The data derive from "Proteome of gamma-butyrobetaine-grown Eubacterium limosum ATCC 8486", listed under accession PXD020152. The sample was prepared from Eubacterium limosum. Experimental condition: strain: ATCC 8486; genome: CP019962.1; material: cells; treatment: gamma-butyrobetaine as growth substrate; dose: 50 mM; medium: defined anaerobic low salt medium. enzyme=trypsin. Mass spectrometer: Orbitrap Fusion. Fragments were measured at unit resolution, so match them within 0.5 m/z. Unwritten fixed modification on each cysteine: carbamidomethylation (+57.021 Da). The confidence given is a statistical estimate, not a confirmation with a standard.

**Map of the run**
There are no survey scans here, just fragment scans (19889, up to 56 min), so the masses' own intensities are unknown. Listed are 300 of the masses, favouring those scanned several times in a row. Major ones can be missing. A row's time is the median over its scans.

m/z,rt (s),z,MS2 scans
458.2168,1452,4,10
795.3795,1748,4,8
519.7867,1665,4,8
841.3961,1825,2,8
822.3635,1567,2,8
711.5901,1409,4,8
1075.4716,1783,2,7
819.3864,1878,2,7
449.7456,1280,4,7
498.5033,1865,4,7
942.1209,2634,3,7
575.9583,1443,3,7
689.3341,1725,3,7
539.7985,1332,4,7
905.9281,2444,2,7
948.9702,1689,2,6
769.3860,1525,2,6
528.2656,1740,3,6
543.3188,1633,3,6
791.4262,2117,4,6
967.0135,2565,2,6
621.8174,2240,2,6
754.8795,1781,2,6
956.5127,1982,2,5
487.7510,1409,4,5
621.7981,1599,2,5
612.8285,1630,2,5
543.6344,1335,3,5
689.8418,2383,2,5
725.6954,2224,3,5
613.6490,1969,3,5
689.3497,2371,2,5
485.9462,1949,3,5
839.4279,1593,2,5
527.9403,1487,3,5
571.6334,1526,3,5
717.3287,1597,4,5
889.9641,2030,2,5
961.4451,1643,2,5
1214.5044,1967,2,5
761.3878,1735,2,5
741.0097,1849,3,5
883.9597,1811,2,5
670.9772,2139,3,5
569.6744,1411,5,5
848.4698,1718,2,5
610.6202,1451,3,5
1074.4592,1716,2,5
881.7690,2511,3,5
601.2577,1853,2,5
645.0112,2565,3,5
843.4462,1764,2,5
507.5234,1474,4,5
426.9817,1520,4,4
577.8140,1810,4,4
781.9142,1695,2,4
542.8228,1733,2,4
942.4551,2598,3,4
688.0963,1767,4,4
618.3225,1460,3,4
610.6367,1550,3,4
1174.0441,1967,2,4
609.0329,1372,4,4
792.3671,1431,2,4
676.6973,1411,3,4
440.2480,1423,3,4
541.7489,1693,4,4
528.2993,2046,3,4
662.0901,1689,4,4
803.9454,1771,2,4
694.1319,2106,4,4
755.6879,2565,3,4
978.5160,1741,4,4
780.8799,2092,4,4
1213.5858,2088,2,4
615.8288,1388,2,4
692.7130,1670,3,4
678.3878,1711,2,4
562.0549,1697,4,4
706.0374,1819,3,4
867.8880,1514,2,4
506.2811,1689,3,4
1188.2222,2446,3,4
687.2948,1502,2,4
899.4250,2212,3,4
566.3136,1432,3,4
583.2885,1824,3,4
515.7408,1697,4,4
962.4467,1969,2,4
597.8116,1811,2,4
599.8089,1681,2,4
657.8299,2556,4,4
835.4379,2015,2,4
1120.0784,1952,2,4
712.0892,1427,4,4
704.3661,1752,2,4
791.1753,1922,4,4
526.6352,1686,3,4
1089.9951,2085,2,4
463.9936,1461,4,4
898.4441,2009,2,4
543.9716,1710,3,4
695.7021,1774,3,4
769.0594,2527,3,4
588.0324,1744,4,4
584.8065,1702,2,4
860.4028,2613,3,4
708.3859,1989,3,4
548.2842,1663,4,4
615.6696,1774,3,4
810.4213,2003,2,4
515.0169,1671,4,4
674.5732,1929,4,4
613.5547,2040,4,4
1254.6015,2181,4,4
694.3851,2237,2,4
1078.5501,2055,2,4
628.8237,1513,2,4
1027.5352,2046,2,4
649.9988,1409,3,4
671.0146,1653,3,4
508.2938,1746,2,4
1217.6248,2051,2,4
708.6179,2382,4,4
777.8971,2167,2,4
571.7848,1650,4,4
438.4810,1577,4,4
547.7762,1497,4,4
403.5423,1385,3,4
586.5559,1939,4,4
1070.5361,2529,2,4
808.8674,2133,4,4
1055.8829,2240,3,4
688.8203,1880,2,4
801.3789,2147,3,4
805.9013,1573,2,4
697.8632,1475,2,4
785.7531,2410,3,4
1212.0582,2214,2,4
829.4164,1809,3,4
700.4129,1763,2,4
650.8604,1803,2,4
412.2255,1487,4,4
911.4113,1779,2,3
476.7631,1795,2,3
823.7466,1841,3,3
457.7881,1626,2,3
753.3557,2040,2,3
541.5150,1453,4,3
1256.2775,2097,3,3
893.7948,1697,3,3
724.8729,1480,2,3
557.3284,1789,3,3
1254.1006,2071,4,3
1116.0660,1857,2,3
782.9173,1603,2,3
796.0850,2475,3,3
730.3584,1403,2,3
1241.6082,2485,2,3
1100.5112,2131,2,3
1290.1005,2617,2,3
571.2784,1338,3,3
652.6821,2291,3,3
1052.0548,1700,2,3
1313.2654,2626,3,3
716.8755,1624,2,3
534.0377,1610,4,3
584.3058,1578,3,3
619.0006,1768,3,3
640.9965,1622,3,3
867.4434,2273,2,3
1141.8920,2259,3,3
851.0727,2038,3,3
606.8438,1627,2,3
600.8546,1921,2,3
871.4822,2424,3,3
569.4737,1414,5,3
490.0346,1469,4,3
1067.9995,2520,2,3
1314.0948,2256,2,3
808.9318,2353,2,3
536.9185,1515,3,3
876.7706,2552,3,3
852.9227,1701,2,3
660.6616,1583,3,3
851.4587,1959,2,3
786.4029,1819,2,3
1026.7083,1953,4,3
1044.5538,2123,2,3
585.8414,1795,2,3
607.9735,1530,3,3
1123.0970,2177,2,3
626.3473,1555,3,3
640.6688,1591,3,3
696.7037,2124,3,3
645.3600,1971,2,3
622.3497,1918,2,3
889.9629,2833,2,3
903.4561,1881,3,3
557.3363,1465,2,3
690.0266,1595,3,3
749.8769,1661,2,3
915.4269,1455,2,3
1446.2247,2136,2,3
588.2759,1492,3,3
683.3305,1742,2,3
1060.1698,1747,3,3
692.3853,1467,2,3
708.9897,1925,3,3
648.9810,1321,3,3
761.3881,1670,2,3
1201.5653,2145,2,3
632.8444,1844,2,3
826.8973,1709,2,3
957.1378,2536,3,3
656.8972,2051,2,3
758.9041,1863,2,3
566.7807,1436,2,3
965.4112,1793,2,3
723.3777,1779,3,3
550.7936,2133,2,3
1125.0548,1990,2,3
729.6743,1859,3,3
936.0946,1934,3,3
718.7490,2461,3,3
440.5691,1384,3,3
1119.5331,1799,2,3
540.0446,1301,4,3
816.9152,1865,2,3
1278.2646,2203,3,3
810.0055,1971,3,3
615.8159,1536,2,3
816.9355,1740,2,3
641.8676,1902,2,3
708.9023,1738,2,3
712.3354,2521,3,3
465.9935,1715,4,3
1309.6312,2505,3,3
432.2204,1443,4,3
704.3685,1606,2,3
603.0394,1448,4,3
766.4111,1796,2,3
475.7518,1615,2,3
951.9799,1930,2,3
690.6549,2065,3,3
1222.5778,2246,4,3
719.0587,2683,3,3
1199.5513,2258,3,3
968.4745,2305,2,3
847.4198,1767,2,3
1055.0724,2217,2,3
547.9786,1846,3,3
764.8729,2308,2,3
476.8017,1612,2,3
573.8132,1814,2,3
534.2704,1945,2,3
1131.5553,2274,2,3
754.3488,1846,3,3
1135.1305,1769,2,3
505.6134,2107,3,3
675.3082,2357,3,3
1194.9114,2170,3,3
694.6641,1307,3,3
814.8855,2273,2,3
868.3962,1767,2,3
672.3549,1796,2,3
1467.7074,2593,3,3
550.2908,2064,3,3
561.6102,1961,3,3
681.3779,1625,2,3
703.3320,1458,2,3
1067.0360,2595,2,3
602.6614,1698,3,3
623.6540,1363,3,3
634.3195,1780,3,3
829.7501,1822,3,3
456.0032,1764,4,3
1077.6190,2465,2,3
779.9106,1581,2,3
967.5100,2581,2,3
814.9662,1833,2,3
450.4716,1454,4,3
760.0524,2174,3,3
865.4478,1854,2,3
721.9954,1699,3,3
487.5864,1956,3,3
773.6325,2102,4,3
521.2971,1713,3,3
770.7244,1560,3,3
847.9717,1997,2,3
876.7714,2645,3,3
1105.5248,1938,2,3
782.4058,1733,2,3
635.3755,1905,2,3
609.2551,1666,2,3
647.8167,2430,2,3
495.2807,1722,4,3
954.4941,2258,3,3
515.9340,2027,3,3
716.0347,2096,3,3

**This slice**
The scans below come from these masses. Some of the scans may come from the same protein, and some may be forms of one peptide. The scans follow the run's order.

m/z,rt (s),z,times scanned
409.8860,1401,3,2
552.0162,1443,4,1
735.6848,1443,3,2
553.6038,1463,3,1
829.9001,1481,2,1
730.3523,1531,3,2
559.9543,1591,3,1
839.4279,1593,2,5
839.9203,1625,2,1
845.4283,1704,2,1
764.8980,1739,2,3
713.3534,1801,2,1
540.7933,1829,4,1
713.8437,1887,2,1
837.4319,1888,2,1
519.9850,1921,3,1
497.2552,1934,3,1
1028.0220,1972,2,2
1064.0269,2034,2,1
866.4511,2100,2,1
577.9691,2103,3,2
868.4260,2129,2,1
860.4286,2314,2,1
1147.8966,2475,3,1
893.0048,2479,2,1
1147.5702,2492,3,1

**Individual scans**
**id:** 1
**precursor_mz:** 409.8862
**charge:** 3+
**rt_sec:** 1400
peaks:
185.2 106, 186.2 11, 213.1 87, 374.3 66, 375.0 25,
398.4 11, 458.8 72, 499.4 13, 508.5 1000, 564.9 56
Matches:
- VIVSVMHEEGK, 0.90
From: Pyridine nucleotide-disulfide oxidoreductase (B2M23_03330, A0AAC9W216)
Assigned peaks: a2 = 185.2 | b2 = 213.1 | b7-H2O++ = 375.0 | y8++ = 458.8 | y9++ = 508.5 | y10++ = 564.9

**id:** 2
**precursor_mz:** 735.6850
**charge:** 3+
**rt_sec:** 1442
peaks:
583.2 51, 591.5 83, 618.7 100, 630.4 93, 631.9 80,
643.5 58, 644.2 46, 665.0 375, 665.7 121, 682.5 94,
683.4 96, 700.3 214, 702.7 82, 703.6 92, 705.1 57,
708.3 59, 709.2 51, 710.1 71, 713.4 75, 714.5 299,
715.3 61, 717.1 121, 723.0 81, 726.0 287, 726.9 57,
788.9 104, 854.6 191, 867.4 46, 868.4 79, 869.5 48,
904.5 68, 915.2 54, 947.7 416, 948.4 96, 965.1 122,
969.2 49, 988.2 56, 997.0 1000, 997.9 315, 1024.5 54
Matches:
- VIVSVMHEEGKM(ox)DCNEIAK, 0.85
- VIVSVM(ox)HEEGKMDCNEIAK, 0.05
Too few site-determining ions to place the modification firmly.
From: Pyridine nucleotide-disulfide oxidoreductase (B2M23_03330, A0AAC9W216)
Assigned peaks (first sequence): y10++ = 591.5 | y17+++ = 665.0 | y13++ = 788.9 | y14++ = 854.6 | y16++ = 947.7 | y17++ = 997.0 | b9 = 1024.5

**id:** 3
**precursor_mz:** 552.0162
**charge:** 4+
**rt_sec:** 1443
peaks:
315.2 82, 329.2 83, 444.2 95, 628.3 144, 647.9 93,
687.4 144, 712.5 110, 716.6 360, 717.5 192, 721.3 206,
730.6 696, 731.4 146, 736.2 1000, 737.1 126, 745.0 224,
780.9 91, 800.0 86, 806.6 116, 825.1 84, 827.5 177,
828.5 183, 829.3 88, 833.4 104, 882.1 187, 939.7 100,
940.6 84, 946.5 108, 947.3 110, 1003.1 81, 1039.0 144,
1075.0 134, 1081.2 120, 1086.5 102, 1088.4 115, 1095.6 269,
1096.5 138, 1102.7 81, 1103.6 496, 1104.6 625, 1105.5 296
Matches:
- VIVSVM(ox)HEEGKMDCNEIAK, 0.85
- something unlisted, 0.15
From: Pyridine nucleotide-disulfide oxidoreductase (B2M23_03330, A0AAC9W216)
Assigned peaks: y11++ = 647.9 | y12++ = 712.5 | b13++ = 736.2 | y13++ = 780.9 | y16++ = 947.3

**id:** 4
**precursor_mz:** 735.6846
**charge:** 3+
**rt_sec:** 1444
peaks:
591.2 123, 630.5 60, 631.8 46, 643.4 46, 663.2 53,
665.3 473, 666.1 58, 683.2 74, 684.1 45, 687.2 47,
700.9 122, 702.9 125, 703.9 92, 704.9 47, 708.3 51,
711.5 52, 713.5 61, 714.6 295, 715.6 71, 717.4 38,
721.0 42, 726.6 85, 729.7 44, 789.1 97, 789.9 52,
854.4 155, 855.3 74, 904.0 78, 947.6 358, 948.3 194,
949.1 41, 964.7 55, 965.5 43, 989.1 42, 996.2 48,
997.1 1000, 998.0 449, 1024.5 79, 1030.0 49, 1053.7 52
Same precursor as scan 2 and at about the same time. Shared peaks include scan 2's b9, y10++, y13++, y14++, y16++, y17++ and y17+++.
Matches:
- VIVSVMHEEGKM(ox)DCNEIAK, 0.98
From: Pyridine nucleotide-disulfide oxidoreductase (B2M23_03330, A0AAC9W216)
Assigned peaks: y10++ = 591.2 | y17+++ = 665.3 | y18+++ = 702.9 | y13++ = 789.1 | y14++ = 854.4 | y15++ = 904.0 | y16++ = 947.6 | y17++ = 997.1 | b9 = 1024.5 | b18++ = 1030.0

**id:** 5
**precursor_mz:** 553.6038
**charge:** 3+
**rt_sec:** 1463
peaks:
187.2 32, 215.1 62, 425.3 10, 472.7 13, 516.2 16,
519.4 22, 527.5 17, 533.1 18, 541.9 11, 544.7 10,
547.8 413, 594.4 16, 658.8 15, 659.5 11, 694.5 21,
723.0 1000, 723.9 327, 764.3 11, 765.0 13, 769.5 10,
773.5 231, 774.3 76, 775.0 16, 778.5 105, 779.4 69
Matches:
- LTGAENEDKYLYDK, 0.90
From: Pyridine nucleotide-disulfide oxidoreductase (B2M23_03330, A0AAC9W216)
Assigned peaks: a2 = 187.2 | b2 = 215.1 | prec-H2O+++ = 547.8 | y11++ = 694.5 | y12++ = 723.0 | y13++ = 773.5

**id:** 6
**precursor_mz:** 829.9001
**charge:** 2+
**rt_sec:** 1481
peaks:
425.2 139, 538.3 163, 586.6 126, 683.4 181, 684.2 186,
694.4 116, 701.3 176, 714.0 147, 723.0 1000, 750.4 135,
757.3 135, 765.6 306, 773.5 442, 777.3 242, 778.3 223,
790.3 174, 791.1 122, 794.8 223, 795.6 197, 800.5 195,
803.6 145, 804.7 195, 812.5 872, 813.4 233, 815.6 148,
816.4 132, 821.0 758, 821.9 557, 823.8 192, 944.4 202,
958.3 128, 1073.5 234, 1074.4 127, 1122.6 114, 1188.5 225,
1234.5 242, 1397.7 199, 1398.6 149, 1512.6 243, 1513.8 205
Same neutral mass as scan 5, at another charge and at about the same time. Shared peaks include that scan's y11++, y12++ and y13++.
Matches:
- LTGAENEDKYLYDK, 0.99
From: Pyridine nucleotide-disulfide oxidoreductase (B2M23_03330, A0AAC9W216)
Assigned peaks: y3 = 425.2 | y4 = 538.3 | y5-NH3 = 684.2 | y11++ = 694.4 | y5 = 701.3 | y12-H2O++ = 714.0 | y12++ = 723.0 | y13++ = 773.5 | prec-H2O++ = 821.0 | y7 = 944.4 | b9 = 958.3 | y8 = 1073.5 | y8 iso1 = 1074.4 | b11 = 1234.5 | b12 = 1397.7 | b12 iso1 = 1398.6 | b13 = 1512.6 | b13 iso1 = 1513.8

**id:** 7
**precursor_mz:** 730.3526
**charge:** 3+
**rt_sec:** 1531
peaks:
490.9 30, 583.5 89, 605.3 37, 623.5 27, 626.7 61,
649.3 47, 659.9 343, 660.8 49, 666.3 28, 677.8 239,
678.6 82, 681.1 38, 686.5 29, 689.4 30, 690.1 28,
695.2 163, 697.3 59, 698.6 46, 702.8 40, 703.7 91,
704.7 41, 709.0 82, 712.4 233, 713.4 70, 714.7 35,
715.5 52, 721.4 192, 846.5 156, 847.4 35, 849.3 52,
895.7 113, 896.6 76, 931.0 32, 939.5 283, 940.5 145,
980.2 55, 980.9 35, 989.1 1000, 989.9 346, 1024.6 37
Against scan 4, the neutral mass is about 16.00 Da lighter. Recurring here: scan 4's b9. Moved by the same mass, divided by the ion's charge: scan 4's y10++ to 583.5, y14++ to 846.5, y15++ to 895.7, y16++ to 939.5, y17++ to 989.1.
Matches:
- VIVSVMHEEGKMDCNEIAK, 0.90
From: Pyridine nucleotide-disulfide oxidoreductase (B2M23_03330, A0AAC9W216)
Assigned peaks: y10++ = 583.5 | b11++ = 605.3 | y17+++ = 659.9 | y12-NH3++ or y12-H2O++ = 703.7 | y12++ = 712.4 | y14++ = 846.5 | y7 = 849.3 | y15++ = 895.7 | y16++ = 939.5 | y17++ = 989.1 | b9 = 1024.6

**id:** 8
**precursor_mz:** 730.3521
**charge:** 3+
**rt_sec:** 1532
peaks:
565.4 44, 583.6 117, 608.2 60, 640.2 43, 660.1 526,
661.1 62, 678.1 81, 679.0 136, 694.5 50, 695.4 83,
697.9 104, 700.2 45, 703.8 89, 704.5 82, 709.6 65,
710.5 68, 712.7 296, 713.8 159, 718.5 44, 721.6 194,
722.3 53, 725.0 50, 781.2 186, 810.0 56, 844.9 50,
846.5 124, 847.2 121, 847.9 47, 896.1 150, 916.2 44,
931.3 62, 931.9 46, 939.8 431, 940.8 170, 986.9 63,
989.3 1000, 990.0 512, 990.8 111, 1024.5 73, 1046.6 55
The same precursor as scan 7 and at about the same time. Shared peaks include that scan's b9, y10++, y12++, y14++, y15++, y16++, y17++ and y17+++.
Matches:
- VIVSVMHEEGKMDCNEIAK, 0.90
From: Pyridine nucleotide-disulfide oxidoreductase (B2M23_03330, A0AAC9W216)
Assigned peaks: y10++ = 583.6 | y17+++ = 660.1 | y12++ = 712.7 | y13++ = 781.2 | y14++ = 846.5 | y15++ = 896.1 | y16++ = 939.8 | y17++ = 989.3 | b9 = 1024.5

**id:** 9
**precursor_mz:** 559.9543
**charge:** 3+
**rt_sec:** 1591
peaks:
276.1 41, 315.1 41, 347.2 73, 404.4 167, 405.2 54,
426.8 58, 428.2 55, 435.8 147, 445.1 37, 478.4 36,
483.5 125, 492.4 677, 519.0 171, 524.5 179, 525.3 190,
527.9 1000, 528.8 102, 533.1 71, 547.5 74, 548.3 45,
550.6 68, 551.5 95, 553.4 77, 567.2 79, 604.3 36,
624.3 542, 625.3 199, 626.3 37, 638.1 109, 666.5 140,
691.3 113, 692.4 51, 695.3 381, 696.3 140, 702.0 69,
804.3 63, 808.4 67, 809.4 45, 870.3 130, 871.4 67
Matches:
- QVATAVGDGAIAGYGAEK, 0.90
From: Pyridine nucleotide-disulfide oxidoreductase (B2M23_03330, A0AAC9W216)
Assigned peaks: y2 = 276.1 | y3 = 347.2 | b10-H2O++ = 426.8 | b10++ = 435.8 | b11-H2O++ = 483.5 | b11++ = 492.4 | b12-H2O++ = 519.0 | b12++ = 527.9 | y5 = 567.2 | y13++ = 604.3 | y6 = 624.3 | y6 iso1 = 625.3 | b14++ = 638.1 | b15++ = 666.5 | y7 = 695.3 | y7 iso1 = 696.3 | b16++ = 702.0 | y8 = 808.4 | y8 iso1 = 809.4 | b10 = 870.3 | b10 iso1 = 871.4

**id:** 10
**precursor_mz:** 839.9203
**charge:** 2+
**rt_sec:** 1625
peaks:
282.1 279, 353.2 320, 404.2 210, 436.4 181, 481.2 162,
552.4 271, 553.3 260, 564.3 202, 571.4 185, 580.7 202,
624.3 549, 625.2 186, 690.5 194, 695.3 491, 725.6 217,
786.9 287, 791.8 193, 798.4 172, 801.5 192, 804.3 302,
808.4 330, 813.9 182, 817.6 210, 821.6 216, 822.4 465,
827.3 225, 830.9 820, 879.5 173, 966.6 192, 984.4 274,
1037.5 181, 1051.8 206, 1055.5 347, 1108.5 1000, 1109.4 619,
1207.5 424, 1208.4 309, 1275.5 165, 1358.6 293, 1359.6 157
Against scan 9, the neutral mass is about 0.98 Da heavier. Shared peaks include scan 9's y6, y7 and y8.
Matches:
- Q(deam)VATAVGDGAIAGYGAEK, 0.99
From: Pyridine nucleotide-disulfide oxidoreductase (B2M23_03330, A0AAC9W216)
Assigned peaks: b3-H2O = 282.1 | y4 = 404.2 | b6 = 571.4 | y6 = 624.3 | y6 iso1 = 625.2 | y15++ = 690.5 | y7 = 695.3 | y8 = 808.4 | prec-H2O++ = 830.9 | y9 = 879.5 | b11-H2O = 966.6 | b11 = 984.4 | b12-H2O = 1037.5 | b12 = 1055.5 | y12 = 1108.5 | y12 iso1 = 1109.4 | y13 = 1207.5 | y13 iso1 = 1208.4 | b14 = 1275.5

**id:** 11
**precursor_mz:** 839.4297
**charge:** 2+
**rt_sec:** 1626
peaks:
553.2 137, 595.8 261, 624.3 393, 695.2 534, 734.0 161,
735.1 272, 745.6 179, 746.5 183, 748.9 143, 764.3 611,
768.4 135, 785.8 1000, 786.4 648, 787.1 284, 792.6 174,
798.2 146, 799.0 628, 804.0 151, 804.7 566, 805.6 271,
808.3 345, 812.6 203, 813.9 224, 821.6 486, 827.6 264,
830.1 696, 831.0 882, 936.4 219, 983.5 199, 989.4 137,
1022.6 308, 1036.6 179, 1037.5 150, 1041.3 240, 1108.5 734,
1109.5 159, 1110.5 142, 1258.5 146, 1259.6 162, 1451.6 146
Same neutral mass as scan 9, in a different charge state. Shared peaks include scan 9's y6, y7 and y8.
Matches:
- QVATAVGDGAIAGYGAEK, 0.90
From: Pyridine nucleotide-disulfide oxidoreductase (B2M23_03330, A0AAC9W216)
Assigned peaks: b6-NH3 = 553.2 | y6 = 624.3 | y7 = 695.2 | y8 = 808.3 | prec-H2O++ = 830.1 | y10 = 936.4 | b11 = 983.5 | b12-H2O = 1036.6 | y12 = 1108.5 | y12 iso1 = 1109.5

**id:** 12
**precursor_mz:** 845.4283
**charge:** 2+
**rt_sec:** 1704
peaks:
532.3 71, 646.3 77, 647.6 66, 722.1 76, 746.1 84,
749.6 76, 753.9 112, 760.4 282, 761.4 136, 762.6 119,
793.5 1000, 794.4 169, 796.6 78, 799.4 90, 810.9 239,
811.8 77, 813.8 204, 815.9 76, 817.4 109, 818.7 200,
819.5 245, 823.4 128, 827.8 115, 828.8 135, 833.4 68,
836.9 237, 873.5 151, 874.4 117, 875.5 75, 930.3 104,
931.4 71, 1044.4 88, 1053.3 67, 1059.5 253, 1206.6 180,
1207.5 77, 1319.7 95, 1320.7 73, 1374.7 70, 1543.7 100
Matches:
- LAGEIM(ox)DALNNSGAAVK, 0.99
From: Small ribosomal subunit protein uS7 (rpsG, A0AAC9QSQ9)
Assigned peaks: y6 = 532.3 | y7 = 646.3 | y8 = 760.4 | y8 iso1 = 761.4 | b8-H2O = 799.4 | b8 = 817.4 | y9 = 873.5 | b9 = 930.3 | b9 iso1 = 931.4 | b10 = 1044.4 | y11 = 1059.5 | y12 = 1206.6 | y12 iso1 = 1207.5 | y13 = 1319.7 | y13 iso1 = 1320.7 | b16 = 1543.7

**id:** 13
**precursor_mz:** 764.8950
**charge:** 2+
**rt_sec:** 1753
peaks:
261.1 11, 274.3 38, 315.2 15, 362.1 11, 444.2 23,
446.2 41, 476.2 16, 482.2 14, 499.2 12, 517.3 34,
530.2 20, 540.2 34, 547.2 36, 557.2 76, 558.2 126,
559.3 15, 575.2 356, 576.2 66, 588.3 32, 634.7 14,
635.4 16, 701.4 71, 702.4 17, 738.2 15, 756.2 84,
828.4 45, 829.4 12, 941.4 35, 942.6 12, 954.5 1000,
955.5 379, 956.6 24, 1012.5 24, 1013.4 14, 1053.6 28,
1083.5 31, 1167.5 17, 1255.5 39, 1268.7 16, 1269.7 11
Matches:
- METNVPGVLAAGDVR, 0.99
From: Pyridine nucleotide-disulfide oxidoreductase (B2M23_03330, A0AAC9W216)
Assigned peaks: b2 = 261.1 | y2 = 274.3 | b3 = 362.1 | y4 = 446.2 | b4 = 476.2 | y5 = 517.3 | a5 = 547.2 | b5-H2O = 557.2 | b5-NH3 = 558.2 | b5-NH3 iso1 = 559.3 | b5 = 575.2 | b5 iso1 = 576.2 | y6 = 588.3 | y7 = 701.4 | y7 iso1 = 702.4 | prec-H2O++ = 756.2 | b8 = 828.4 | b8 iso1 = 829.4 | b9 = 941.4 | b9 iso1 = 942.6 | y10 = 954.5 | y10 iso1 = 955.5 | b10 = 1012.5 | b10 iso1 = 1013.4 | y11 = 1053.6 | b11 = 1083.5 | b13 = 1255.5

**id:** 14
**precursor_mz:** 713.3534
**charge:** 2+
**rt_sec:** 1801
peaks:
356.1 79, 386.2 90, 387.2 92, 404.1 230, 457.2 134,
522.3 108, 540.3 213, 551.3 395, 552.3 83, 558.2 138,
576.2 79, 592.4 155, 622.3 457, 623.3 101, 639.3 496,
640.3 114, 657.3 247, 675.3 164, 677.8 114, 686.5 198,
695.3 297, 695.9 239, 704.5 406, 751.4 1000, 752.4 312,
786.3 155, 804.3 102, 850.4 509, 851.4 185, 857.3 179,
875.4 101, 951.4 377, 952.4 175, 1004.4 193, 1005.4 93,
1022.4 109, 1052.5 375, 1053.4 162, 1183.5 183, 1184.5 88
Matches:
- ELMTTVEAFQEK, 0.99
From: Pyridine nucleotide-disulfide oxidoreductase (B2M23_03330, A0AAC9W216)
Assigned peaks: b3-H2O = 356.1 | y3-H2O = 386.2 | y3-NH3 = 387.2 | y3 = 404.1 | b4-H2O = 457.2 | y4 = 551.3 | y4 iso1 = 552.3 | b5-H2O = 558.2 | b5 = 576.2 | y10++ = 592.4 | y5 = 622.3 | y5 iso1 = 623.3 | b6-H2O = 657.3 | b6 = 675.3 | prec-H2O++ = 704.5 | y6 = 751.4 | y6 iso1 = 752.4 | b7-H2O = 786.3 | b7 = 804.3 | y7 = 850.4 | y7 iso1 = 851.4 | b8-H2O = 857.3 | b8 = 875.4 | y8 = 951.4 | y8 iso1 = 952.4 | b9-H2O = 1004.4 | b9-H2O iso1 = 1005.4 | b9 = 1022.4 | y9 = 1052.5 | y9 iso1 = 1053.4 | y10 = 1183.5 | y10 iso1 = 1184.5

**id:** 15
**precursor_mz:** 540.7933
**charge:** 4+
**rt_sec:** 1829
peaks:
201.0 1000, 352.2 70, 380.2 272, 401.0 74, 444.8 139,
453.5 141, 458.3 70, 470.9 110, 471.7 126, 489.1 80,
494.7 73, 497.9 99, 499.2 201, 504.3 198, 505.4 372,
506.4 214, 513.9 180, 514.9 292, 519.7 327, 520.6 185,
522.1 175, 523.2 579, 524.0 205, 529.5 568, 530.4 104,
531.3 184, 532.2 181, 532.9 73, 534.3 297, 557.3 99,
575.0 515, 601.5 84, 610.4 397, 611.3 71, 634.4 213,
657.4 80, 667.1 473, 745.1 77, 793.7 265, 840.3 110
Matches:
- METNVPGVLAAGDVRDKFLK, 0.90
From: Pyridine nucleotide-disulfide oxidoreductase (B2M23_03330, A0AAC9W216)
Assigned peaks: y7++ = 453.5 | b4-H2O = 458.3 | b10-H2O++ = 497.9 | y15+++ = 529.5 | b5-H2O = 557.3 | y10++ = 575.0 | y11-H2O++ = 601.5 | y11++ = 610.4 | y18+++ or b18+++ = 634.4 | y12++ = 667.1 | y14++ = 745.1 | y15++ = 793.7

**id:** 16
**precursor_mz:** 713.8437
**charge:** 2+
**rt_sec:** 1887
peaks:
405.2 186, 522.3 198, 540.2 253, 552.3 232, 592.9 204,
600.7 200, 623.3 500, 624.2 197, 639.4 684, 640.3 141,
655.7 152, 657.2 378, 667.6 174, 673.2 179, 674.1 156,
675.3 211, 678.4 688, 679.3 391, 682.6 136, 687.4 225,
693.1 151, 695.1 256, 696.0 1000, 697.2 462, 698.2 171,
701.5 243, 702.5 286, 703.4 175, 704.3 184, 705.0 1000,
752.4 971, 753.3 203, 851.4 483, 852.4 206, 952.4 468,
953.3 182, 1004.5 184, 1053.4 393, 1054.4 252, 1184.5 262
Matches:
- ELMTTVEAFQ(deam)EK, 0.95
From: Pyridine nucleotide-disulfide oxidoreductase (B2M23_03330, A0AAC9W216)
Assigned peaks: y3 = 405.2 | y4 = 552.3 | y10++ = 592.9 | y5 = 623.3 | y5 iso1 = 624.2 | b6-H2O = 657.2 | b6 = 675.3 | prec-H2O++ = 705.0 | y6 = 752.4 | y6 iso1 = 753.3 | y7 = 851.4 | y7 iso1 = 852.4 | y8 = 952.4 | y8 iso1 = 953.3 | b9-H2O = 1004.5 | y9 = 1053.4 | y9 iso1 = 1054.4 | y10 = 1184.5

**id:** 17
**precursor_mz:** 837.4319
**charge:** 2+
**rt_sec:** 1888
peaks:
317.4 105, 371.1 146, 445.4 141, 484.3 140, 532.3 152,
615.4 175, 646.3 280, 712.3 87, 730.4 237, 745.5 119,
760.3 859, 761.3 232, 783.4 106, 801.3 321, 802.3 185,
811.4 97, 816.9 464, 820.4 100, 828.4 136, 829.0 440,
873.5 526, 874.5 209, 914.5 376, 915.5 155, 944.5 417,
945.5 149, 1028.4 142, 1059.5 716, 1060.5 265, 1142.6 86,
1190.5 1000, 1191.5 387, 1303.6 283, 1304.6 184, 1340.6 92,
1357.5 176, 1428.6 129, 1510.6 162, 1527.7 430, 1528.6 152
Against scan 12, this peptide measures about 15.99 Da lighter. The peaks in common include that scan's y6, y7, y8, y9 and y11. Shifted by that mass: scan 12's b8 to 801.3, b9 to 914.5, b10 to 1028.4, b16 to 1527.7, y12 to 1190.5.
Matches:
- LAGEIMDALNNSGAAVK, 0.99
From: Small ribosomal subunit protein uS7 (rpsG, A0AAC9QSQ9)
Assigned peaks: y3 = 317.4 | b4 = 371.1 | y5 = 445.4 | b5 = 484.3 | y6 = 532.3 | b6 = 615.4 | y7 = 646.3 | b7-H2O = 712.3 | b7 = 730.4 | y15++ = 745.5 | y8 = 760.3 | y8 iso1 = 761.3 | b8-H2O = 783.4 | b8 = 801.3 | b8 iso1 = 802.3 | prec-H2O++ = 828.4 | y9 = 873.5 | y9 iso1 = 874.5 | b9 = 914.5 | b9 iso1 = 915.5 | y10 = 944.5 | y10 iso1 = 945.5 | b10 = 1028.4 | y11 = 1059.5 | y11 iso1 = 1060.5 | b11 = 1142.6 | y12 = 1190.5 | y12 iso1 = 1191.5 | y13 = 1303.6 | y13 iso1 = 1304.6 | b14-NH3 = 1340.6 | b14 = 1357.5 | b15 = 1428.6 | b16-NH3 = 1510.6 | b16 = 1527.7 | b16 iso1 = 1528.6

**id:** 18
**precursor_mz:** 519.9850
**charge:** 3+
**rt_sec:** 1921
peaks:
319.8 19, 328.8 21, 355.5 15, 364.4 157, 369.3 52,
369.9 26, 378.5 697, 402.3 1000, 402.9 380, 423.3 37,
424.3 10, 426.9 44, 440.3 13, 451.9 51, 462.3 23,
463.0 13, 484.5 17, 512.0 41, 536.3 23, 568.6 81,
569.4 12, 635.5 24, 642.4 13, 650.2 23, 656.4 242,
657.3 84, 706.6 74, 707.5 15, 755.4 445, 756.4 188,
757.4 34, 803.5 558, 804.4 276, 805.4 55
Matches:
- RLGISEVPAVLYIK, 0.99
From: Pyridine nucleotide-disulfide oxidoreductase (B2M23_03330, A0AAC9W216)
Assigned peaks: b6++ = 328.8 | b7-H2O++ = 369.3 | b7++ = 378.5 | y7++ = 402.3 | b8++ = 426.9 | b4 = 440.3 | y8++ = 451.9 | b9++ = 462.3 | b10++ = 512.0 | y4 = 536.3 | b11++ = 568.6 | y5 = 635.5 | b6 = 656.4 | b6 iso1 = 657.3 | b7 = 755.4 | b7 iso1 = 756.4 | y7 = 803.5 | y7 iso1 = 804.4

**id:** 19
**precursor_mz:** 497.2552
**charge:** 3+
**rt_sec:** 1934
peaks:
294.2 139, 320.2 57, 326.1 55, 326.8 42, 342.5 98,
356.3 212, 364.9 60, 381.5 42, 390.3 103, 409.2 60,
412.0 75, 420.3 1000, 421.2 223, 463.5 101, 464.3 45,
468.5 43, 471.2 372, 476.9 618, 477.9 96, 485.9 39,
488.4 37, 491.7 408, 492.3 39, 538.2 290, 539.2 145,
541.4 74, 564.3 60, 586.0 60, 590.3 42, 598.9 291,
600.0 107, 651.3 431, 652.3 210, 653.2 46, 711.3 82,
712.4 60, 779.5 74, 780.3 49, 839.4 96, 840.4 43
Matches:
- YRPFFQIEDFK, 0.99
From: Citramalate synthase (B2M23_20195, A0AAC9QX62)
Assigned peaks: y2 = 294.2 | b2 = 320.2 | y5++ = 326.1 | b5++ = 356.3 | y6++ = 390.3 | y3 = 409.2 | b6++ = 420.3 | b7++ = 476.9 | y4 = 538.2 | b8++ = 541.4 | b4 = 564.3 | y9++ = 586.0 | b9++ = 598.9 | y5 = 651.3 | y5 iso1 = 652.3 | b5 = 711.3 | y6 = 779.5 | b6 = 839.4 | b6 iso1 = 840.4

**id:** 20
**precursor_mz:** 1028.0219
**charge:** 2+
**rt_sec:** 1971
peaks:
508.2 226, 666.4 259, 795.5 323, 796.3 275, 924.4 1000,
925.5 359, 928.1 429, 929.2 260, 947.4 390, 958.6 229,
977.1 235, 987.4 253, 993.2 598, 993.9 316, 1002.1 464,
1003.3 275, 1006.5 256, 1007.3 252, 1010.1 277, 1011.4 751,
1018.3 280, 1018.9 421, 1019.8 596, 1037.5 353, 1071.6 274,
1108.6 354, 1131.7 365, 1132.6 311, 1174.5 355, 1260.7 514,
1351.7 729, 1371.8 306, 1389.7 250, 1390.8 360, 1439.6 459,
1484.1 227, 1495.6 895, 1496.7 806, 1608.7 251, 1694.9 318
Matches:
- TVM(ox)VIGSGDAAIEEGTFLTK, 0.99
From: Pyridine nucleotide-disulfide oxidoreductase (B2M23_03330, A0AAC9W216)
Assigned peaks: y4 = 508.2 | y6 = 666.4 | y7 = 795.5 | y8 = 924.4 | y8 iso1 = 925.5 | y18++ = 928.1 | b10 = 947.4 | b11 = 1018.3 | prec-H2O++ = 1018.9 | y9 = 1037.5 | y10 = 1108.6 | b12 = 1131.7 | b12 iso1 = 1132.6 | b13 = 1260.7 | y13 = 1351.7 | b14-H2O = 1371.8 | b14 = 1389.7 | y15 = 1495.6 | y15 iso1 = 1496.7 | y16 = 1608.7 | b17 = 1694.9

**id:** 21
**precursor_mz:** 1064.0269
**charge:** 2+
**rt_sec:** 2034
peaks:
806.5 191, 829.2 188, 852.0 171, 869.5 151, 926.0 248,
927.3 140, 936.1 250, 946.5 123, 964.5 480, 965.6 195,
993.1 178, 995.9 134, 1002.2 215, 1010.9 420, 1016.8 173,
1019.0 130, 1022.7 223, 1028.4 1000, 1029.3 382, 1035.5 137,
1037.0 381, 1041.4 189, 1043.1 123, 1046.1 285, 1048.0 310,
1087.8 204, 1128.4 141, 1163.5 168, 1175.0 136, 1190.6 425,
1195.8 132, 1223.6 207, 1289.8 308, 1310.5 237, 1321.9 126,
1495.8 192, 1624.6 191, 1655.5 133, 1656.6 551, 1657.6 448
Matches:
- LYLLEGQSSTAGTCLEWAK, 0.99
From: ATP:glycerol 3-phosphotransferase (B2M23_11995, A0AAC9QYD3)
Assigned peaks: y6 = 806.5 | y16++ = 869.5 | y17++ = 926.0 | y8-H2O = 946.5 | y8 = 964.5 | y8 iso1 = 965.6 | y9 = 1035.5 | b11 = 1163.5 | y11 = 1223.6 | y12 = 1310.5 | b13 = 1321.9 | y14 = 1495.8 | y15 = 1624.6

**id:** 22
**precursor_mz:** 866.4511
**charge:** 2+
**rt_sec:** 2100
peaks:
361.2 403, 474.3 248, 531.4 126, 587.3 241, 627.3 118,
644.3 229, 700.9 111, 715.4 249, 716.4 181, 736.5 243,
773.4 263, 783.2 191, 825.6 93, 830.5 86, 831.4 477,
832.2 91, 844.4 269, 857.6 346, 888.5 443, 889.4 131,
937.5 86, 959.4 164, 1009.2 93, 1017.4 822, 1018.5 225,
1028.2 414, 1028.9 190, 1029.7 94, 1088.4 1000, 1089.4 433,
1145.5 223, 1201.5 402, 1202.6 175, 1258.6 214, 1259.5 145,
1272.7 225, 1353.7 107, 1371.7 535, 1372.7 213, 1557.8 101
Matches:
- LFAQALAEDGELLGER, 0.99
From: DUF6530 family protein (B2M23_02425, A0AAC9QRP4)
Assigned peaks: y3 = 361.2 | y4 = 474.3 | b5 = 531.4 | y5 = 587.3 | b6-NH3 = 627.3 | b6 = 644.3 | y13++ = 700.9 | b7 = 715.4 | y6 = 716.4 | y14++ = 736.5 | y7 = 773.4 | b8 = 844.4 | prec-H2O++ = 857.6 | y8 = 888.5 | y8 iso1 = 889.4 | b9 = 959.4 | y9 = 1017.4 | y9 iso1 = 1018.5 | y10 = 1088.4 | y10 iso1 = 1089.4 | b11 = 1145.5 | y11 = 1201.5 | y11 iso1 = 1202.6 | b12 = 1258.6 | b12 iso1 = 1259.5 | y12 = 1272.7 | b13-H2O = 1353.7 | b13 = 1371.7 | b13 iso1 = 1372.7 | b15 = 1557.8

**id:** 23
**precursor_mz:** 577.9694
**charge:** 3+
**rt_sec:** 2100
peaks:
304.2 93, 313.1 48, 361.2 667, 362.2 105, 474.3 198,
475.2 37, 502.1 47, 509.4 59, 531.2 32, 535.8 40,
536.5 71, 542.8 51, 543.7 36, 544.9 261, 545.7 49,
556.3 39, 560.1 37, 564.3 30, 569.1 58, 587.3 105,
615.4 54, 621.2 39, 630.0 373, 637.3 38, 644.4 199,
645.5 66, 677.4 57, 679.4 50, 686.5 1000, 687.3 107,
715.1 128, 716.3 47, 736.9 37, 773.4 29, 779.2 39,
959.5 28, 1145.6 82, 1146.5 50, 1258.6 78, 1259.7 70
Same neutral mass as scan 22, in a different charge state and at about the same time. Shared peaks include scan 22's b9, b11, b12, y3, y4, y5, y6 and y7.
Matches:
- LFAQALAEDGELLGER, 0.99
From: DUF6530 family protein (B2M23_02425, A0AAC9QRP4)
Assigned peaks: y2 or a3 = 304.2 | y3 = 361.2 | y3 iso1 = 362.2 | y4 = 474.3 | y4 iso1 = 475.2 | y9++ = 509.4 | b5 = 531.2 | y10-H2O++ = 535.8 | y10++ = 544.9 | b11-H2O++ = 564.3 | y5 = 587.3 | b12++ = 630.0 | b6 = 644.4 | b6 iso1 = 645.5 | b13-H2O++ = 677.4 | b13++ = 686.5 | b14++ = 715.1 | y6 = 716.3 | y7 = 773.4 | b9 = 959.5 | b11 = 1145.6 | b11 iso1 = 1146.5 | b12 = 1258.6 | b12 iso1 = 1259.7

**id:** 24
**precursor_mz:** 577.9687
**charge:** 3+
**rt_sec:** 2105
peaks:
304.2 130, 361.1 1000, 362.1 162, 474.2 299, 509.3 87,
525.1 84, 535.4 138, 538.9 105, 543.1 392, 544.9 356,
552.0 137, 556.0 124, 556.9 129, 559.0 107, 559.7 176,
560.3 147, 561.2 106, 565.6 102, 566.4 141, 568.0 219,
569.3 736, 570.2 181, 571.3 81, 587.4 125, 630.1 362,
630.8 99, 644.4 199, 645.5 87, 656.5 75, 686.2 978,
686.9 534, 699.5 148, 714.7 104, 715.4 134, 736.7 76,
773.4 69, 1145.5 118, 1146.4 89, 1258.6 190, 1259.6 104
Same precursor as scan 23 and at about the same time. The peaks in common include that scan's b13++, b14++, y3, y4, y5, y7, y9++ and y10++.
Matches:
- LFAQALAEDGELLGER, 0.99
From: DUF6530 family protein (B2M23_02425, A0AAC9QRP4)
Assigned peaks: y2 = 304.2 | y3 = 361.1 | y3 iso1 = 362.1 | y4 = 474.2 | y9++ = 509.3 | y10++ = 544.9 | y5-H2O = 569.3 | y5-H2O iso1 = 570.2 | y5 = 587.4 | b12++ = 630.1 | b6 = 644.4 | b6 iso1 = 645.5 | b13++ = 686.2 | b14++ = 714.7 | b7 = 715.4 | y14++ = 736.7 | y7 = 773.4 | b11 = 1145.5 | b11 iso1 = 1146.4 | b12 = 1258.6 | b12 iso1 = 1259.6

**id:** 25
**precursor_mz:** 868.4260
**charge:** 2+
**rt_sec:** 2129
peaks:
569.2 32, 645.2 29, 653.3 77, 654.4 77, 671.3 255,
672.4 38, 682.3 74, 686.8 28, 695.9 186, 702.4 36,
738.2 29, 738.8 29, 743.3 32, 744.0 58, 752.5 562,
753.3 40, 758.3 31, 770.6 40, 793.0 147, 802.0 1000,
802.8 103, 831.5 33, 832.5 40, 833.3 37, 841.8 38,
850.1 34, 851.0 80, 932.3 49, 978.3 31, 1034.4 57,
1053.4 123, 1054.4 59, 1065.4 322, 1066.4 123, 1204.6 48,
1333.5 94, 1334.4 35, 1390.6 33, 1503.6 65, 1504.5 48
Matches:
- TLTQNISM(ox)EGLEGLVD, 0.99
From: Pyridine nucleotide-disulfide oxidoreductase (B2M23_03330, A0AAC9W216)
Assigned peaks: y6 = 645.2 | b6-H2O = 653.3 | b6-NH3 = 654.4 | b6 = 671.3 | b6 iso1 = 672.4 | y7 = 702.4 | b7 = 758.3 | y8 = 831.5 | y9 = 978.3 | b9 = 1034.4 | y10 = 1065.4 | y10 iso1 = 1066.4 | b11 = 1204.6 | b12 = 1333.5 | b12 iso1 = 1334.4 | b13 = 1390.6

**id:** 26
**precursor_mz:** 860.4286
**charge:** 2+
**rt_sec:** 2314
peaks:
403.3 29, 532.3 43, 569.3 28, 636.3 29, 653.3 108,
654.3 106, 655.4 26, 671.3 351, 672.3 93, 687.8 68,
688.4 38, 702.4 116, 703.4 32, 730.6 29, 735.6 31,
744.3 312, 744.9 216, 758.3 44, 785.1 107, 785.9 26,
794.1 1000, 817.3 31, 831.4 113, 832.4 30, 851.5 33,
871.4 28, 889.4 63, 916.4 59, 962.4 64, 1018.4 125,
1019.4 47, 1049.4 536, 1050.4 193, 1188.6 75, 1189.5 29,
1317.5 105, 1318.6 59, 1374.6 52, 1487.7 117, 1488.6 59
Against scan 25, the neutral mass is about 15.99 Da lighter. Recurring here: scan 25's b6, b7, y7 and y8. Moved by the same mass: that scan's b9 to 1018.4, b11 to 1188.6, b12 to 1317.5, b13 to 1374.6, y9 to 962.4.
Matches:
- TLTQNISMEGLEGLVD, 0.99
From: Pyridine nucleotide-disulfide oxidoreductase (B2M23_03330, A0AAC9W216)
Assigned peaks: y4 = 403.3 | y5 = 532.3 | b6-H2O = 653.3 | b6 = 671.3 | b6 iso1 = 672.3 | y7 = 702.4 | y7 iso1 = 703.4 | b7 = 758.3 | y8 = 831.4 | y8 iso1 = 832.4 | prec-H2O++ = 851.5 | b8-H2O = 871.4 | b8 = 889.4 | y9 = 962.4 | b9 = 1018.4 | b9 iso1 = 1019.4 | y10 = 1049.4 | y10 iso1 = 1050.4 | b11 = 1188.6 | b11 iso1 = 1189.5 | b12 = 1317.5 | b12 iso1 = 1318.6 | b13 = 1374.6 | b14 = 1487.7

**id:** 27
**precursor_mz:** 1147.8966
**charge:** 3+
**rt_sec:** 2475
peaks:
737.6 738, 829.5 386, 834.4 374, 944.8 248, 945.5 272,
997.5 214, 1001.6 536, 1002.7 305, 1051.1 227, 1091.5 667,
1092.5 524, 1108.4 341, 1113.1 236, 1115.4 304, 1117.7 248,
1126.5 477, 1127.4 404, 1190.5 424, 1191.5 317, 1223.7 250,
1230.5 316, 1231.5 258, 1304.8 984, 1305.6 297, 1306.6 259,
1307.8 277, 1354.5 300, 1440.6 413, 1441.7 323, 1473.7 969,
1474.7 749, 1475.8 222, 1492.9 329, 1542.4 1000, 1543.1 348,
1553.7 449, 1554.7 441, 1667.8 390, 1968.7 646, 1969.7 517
Matches:
- YISELEVYESQVLNN(deam)GEPSVVYVWNAVDPK, 0.75
- YISELEVYESQVLN(deam)NGEPSVVYVWNAVDPK, 0.05
- something unlisted, 0.20
Too few site-determining ions to place the modification firmly.
From: Pyridine nucleotide-disulfide oxidoreductase (B2M23_03330, A0AAC9W216), if the peptide is right
Assigned peaks (first sequence): y13++ = 737.6 | y7 = 829.5 | b7 = 834.4 | y17++ = 944.8 | b8 = 997.5 | y18++ = 1001.6 | y19++ = 1051.1 | y9 = 1091.5 | y9 iso1 = 1092.5 | b9-H2O = 1108.4 | y20++ = 1115.4 | b20-H2O++ = 1117.7 | b9 or b20++ = 1126.5 | y10 = 1190.5 | y10 iso1 = 1191.5 | y23++ = 1304.8 | y24++ = 1354.5 | b12 = 1440.6 | b12 iso1 = 1441.7 | y13 = 1473.7 | y13 iso1 = 1474.7 | b26++ = 1492.9 | b27++ = 1542.4 | b13 = 1553.7 | b13 iso1 = 1554.7 | b14 = 1667.8 | b17 = 1968.7 | b17 iso1 = 1969.7

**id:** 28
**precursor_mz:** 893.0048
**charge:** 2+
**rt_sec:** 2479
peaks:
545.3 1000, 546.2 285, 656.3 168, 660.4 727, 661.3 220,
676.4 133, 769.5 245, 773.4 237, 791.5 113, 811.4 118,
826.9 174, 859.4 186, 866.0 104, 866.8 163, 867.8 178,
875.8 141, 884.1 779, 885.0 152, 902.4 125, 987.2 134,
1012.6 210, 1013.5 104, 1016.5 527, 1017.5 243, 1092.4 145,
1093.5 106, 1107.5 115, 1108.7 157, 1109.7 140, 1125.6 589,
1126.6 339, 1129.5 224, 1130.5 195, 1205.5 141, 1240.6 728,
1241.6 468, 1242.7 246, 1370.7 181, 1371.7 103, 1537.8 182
Matches:
- STIIQLINEIDPSLTK, 0.99
From: Citramalate synthase (B2M23_20195, A0AAC9QX62)
Assigned peaks: y5 = 545.3 | y5 iso1 = 546.2 | b6 = 656.3 | y6 = 660.4 | y6 iso1 = 661.3 | b7 = 769.5 | y7 = 773.4 | prec-H2O++ = 884.1 | y8 = 902.4 | b9 = 1012.6 | b9 iso1 = 1013.5 | y9 = 1016.5 | y9 iso1 = 1017.5 | b10-H2O = 1107.5 | b10-NH3 = 1108.7 | b10 = 1125.6 | b10 iso1 = 1126.6 | y10 = 1129.5 | y10 iso1 = 1130.5 | b11 = 1240.6 | b11 iso1 = 1241.6 | y11 = 1242.7 | y12 = 1370.7 | y12 iso1 = 1371.7 | b14 = 1537.8

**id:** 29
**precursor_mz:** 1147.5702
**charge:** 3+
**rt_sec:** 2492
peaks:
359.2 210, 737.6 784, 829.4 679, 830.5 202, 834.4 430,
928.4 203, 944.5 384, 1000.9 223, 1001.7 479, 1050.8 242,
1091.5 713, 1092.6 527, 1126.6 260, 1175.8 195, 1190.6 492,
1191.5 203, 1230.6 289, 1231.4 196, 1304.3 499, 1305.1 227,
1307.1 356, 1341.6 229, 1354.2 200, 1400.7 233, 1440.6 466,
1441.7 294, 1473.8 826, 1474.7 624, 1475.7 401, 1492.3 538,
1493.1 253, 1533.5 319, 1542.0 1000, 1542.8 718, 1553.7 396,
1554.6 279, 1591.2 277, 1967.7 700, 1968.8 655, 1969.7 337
Matches:
- YISELEVYESQVLNNGEPSVVYVWNAVDPK, 0.90
From: Pyridine nucleotide-disulfide oxidoreductase (B2M23_03330, A0AAC9W216)
Assigned peaks: y3 = 359.2 | y13++ = 737.6 | y7 = 829.4 | b7 = 834.4 | y8 = 928.4 | y17++ = 944.5 | y18++ = 1000.9 | y19++ = 1050.8 | y9 = 1091.5 | y9 iso1 = 1092.6 | b9 = 1126.6 | b21++ = 1175.8 | y10 = 1190.6 | y10 iso1 = 1191.5 | y23++ = 1304.3 | b23++ = 1307.1 | b11 = 1341.6 | b12 = 1440.6 | b12 iso1 = 1441.7 | y13 = 1473.8 | b26++ = 1492.3 | b27++ = 1542.0 | b13 = 1553.7 | b13 iso1 = 1554.6 | b17 = 1967.7 | b17 iso1 = 1968.8

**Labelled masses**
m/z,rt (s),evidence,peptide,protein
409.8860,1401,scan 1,VIVSVMHEEGK,Pyridine nucleotide-disulfide oxidoreductase (A0AAC9W216)
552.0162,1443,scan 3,VIVSVM(ox)HEEGKMDCNEIAK,Pyridine nucleotide-disulfide oxidoreductase (A0AAC9W216)
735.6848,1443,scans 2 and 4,VIVSVMHEEGKM(ox)DCNEIAK,Pyridine nucleotide-disulfide oxidoreductase (A0AAC9W216)
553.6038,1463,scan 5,LTGAENEDKYLYDK,Pyridine nucleotide-disulfide oxidoreductase (A0AAC9W216)
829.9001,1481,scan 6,LTGAENEDKYLYDK,Pyridine nucleotide-disulfide oxidoreductase (A0AAC9W216)
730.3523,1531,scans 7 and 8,VIVSVMHEEGKMDCNEIAK,Pyridine nucleotide-disulfide oxidoreductase (A0AAC9W216)
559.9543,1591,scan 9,QVATAVGDGAIAGYGAEK,Pyridine nucleotide-disulfide oxidoreductase (A0AAC9W216)
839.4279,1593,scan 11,QVATAVGDGAIAGYGAEK,Pyridine nucleotide-disulfide oxidoreductase (A0AAC9W216)
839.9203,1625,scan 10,Q(deam)VATAVGDGAIAGYGAEK,Pyridine nucleotide-disulfide oxidoreductase (A0AAC9W216)
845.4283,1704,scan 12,LAGEIM(ox)DALNNSGAAVK,rpsG
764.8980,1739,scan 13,METNVPGVLAAGDVR,Pyridine nucleotide-disulfide oxidoreductase (A0AAC9W216)
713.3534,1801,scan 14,ELMTTVEAFQEK,Pyridine nucleotide-disulfide oxidoreductase (A0AAC9W216)
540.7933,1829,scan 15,METNVPGVLAAGDVRDKFLK,Pyridine nucleotide-disulfide oxidoreductase (A0AAC9W216)
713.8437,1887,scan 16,ELMTTVEAFQ(deam)EK,Pyridine nucleotide-disulfide oxidoreductase (A0AAC9W216)
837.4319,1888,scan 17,LAGEIMDALNNSGAAVK,rpsG
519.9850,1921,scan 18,RLGISEVPAVLYIK,Pyridine nucleotide-disulfide oxidoreductase (A0AAC9W216)
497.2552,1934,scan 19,YRPFFQIEDFK,Citramalate synthase (A0AAC9QX62)
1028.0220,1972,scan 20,TVM(ox)VIGSGDAAIEEGTFLTK,Pyridine nucleotide-disulfide oxidoreductase (A0AAC9W216)
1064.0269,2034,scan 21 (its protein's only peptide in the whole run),LYLLEGQSSTAGTCLEWAK,ATP:glycerol 3-phosphotransferase (A0AAC9QYD3) (rests on one peptide)
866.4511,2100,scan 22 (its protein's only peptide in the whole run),LFAQALAEDGELLGER,DUF6530 family protein (A0AAC9QRP4) (rests on one peptide)
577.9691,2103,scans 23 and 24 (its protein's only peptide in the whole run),LFAQALAEDGELLGER,DUF6530 family protein (A0AAC9QRP4) (rests on one peptide)
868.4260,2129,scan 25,TLTQNISM(ox)EGLEGLVD,Pyridine nucleotide-disulfide oxidoreductase (A0AAC9W216)
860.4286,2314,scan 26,TLTQNISMEGLEGLVD,Pyridine nucleotide-disulfide oxidoreductase (A0AAC9W216)
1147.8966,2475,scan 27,YISELEVYESQVLNN(deam)GEPSVVYVWNAVDPK (uncertain),"Pyridine nucleotide-disulfide oxidoreductase (A0AAC9W216), if the peptide is right"
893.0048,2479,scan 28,STIIQLINEIDPSLTK,Citramalate synthase (A0AAC9QX62)
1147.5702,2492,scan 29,YISELEVYESQVLNNGEPSVVYVWNAVDPK,Pyridine nucleotide-disulfide oxidoreductase (A0AAC9W216)

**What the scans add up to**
- Scans 1, 2, 3, 4, 5, 6, 7, 8, 9, 10, 11, 13, 14, 15, 16, 18, 20, 25, 26 and 29: 11 peptides of Pyridine nucleotide-disulfide oxidoreductase (B2M23_03330, A0AAC9W216). These scans cover residues 120-133, 150-169, 174-192, 270-337, 340-351, 372-385 and 392-407 of its 407 residues. Scan 27 may belong here too.
- Scans 19 and 28: 2 peptides of Citramalate synthase (B2M23_20195, A0AAC9QX62). These scans cover residues 337-352 and 392-402 of its 531 residues.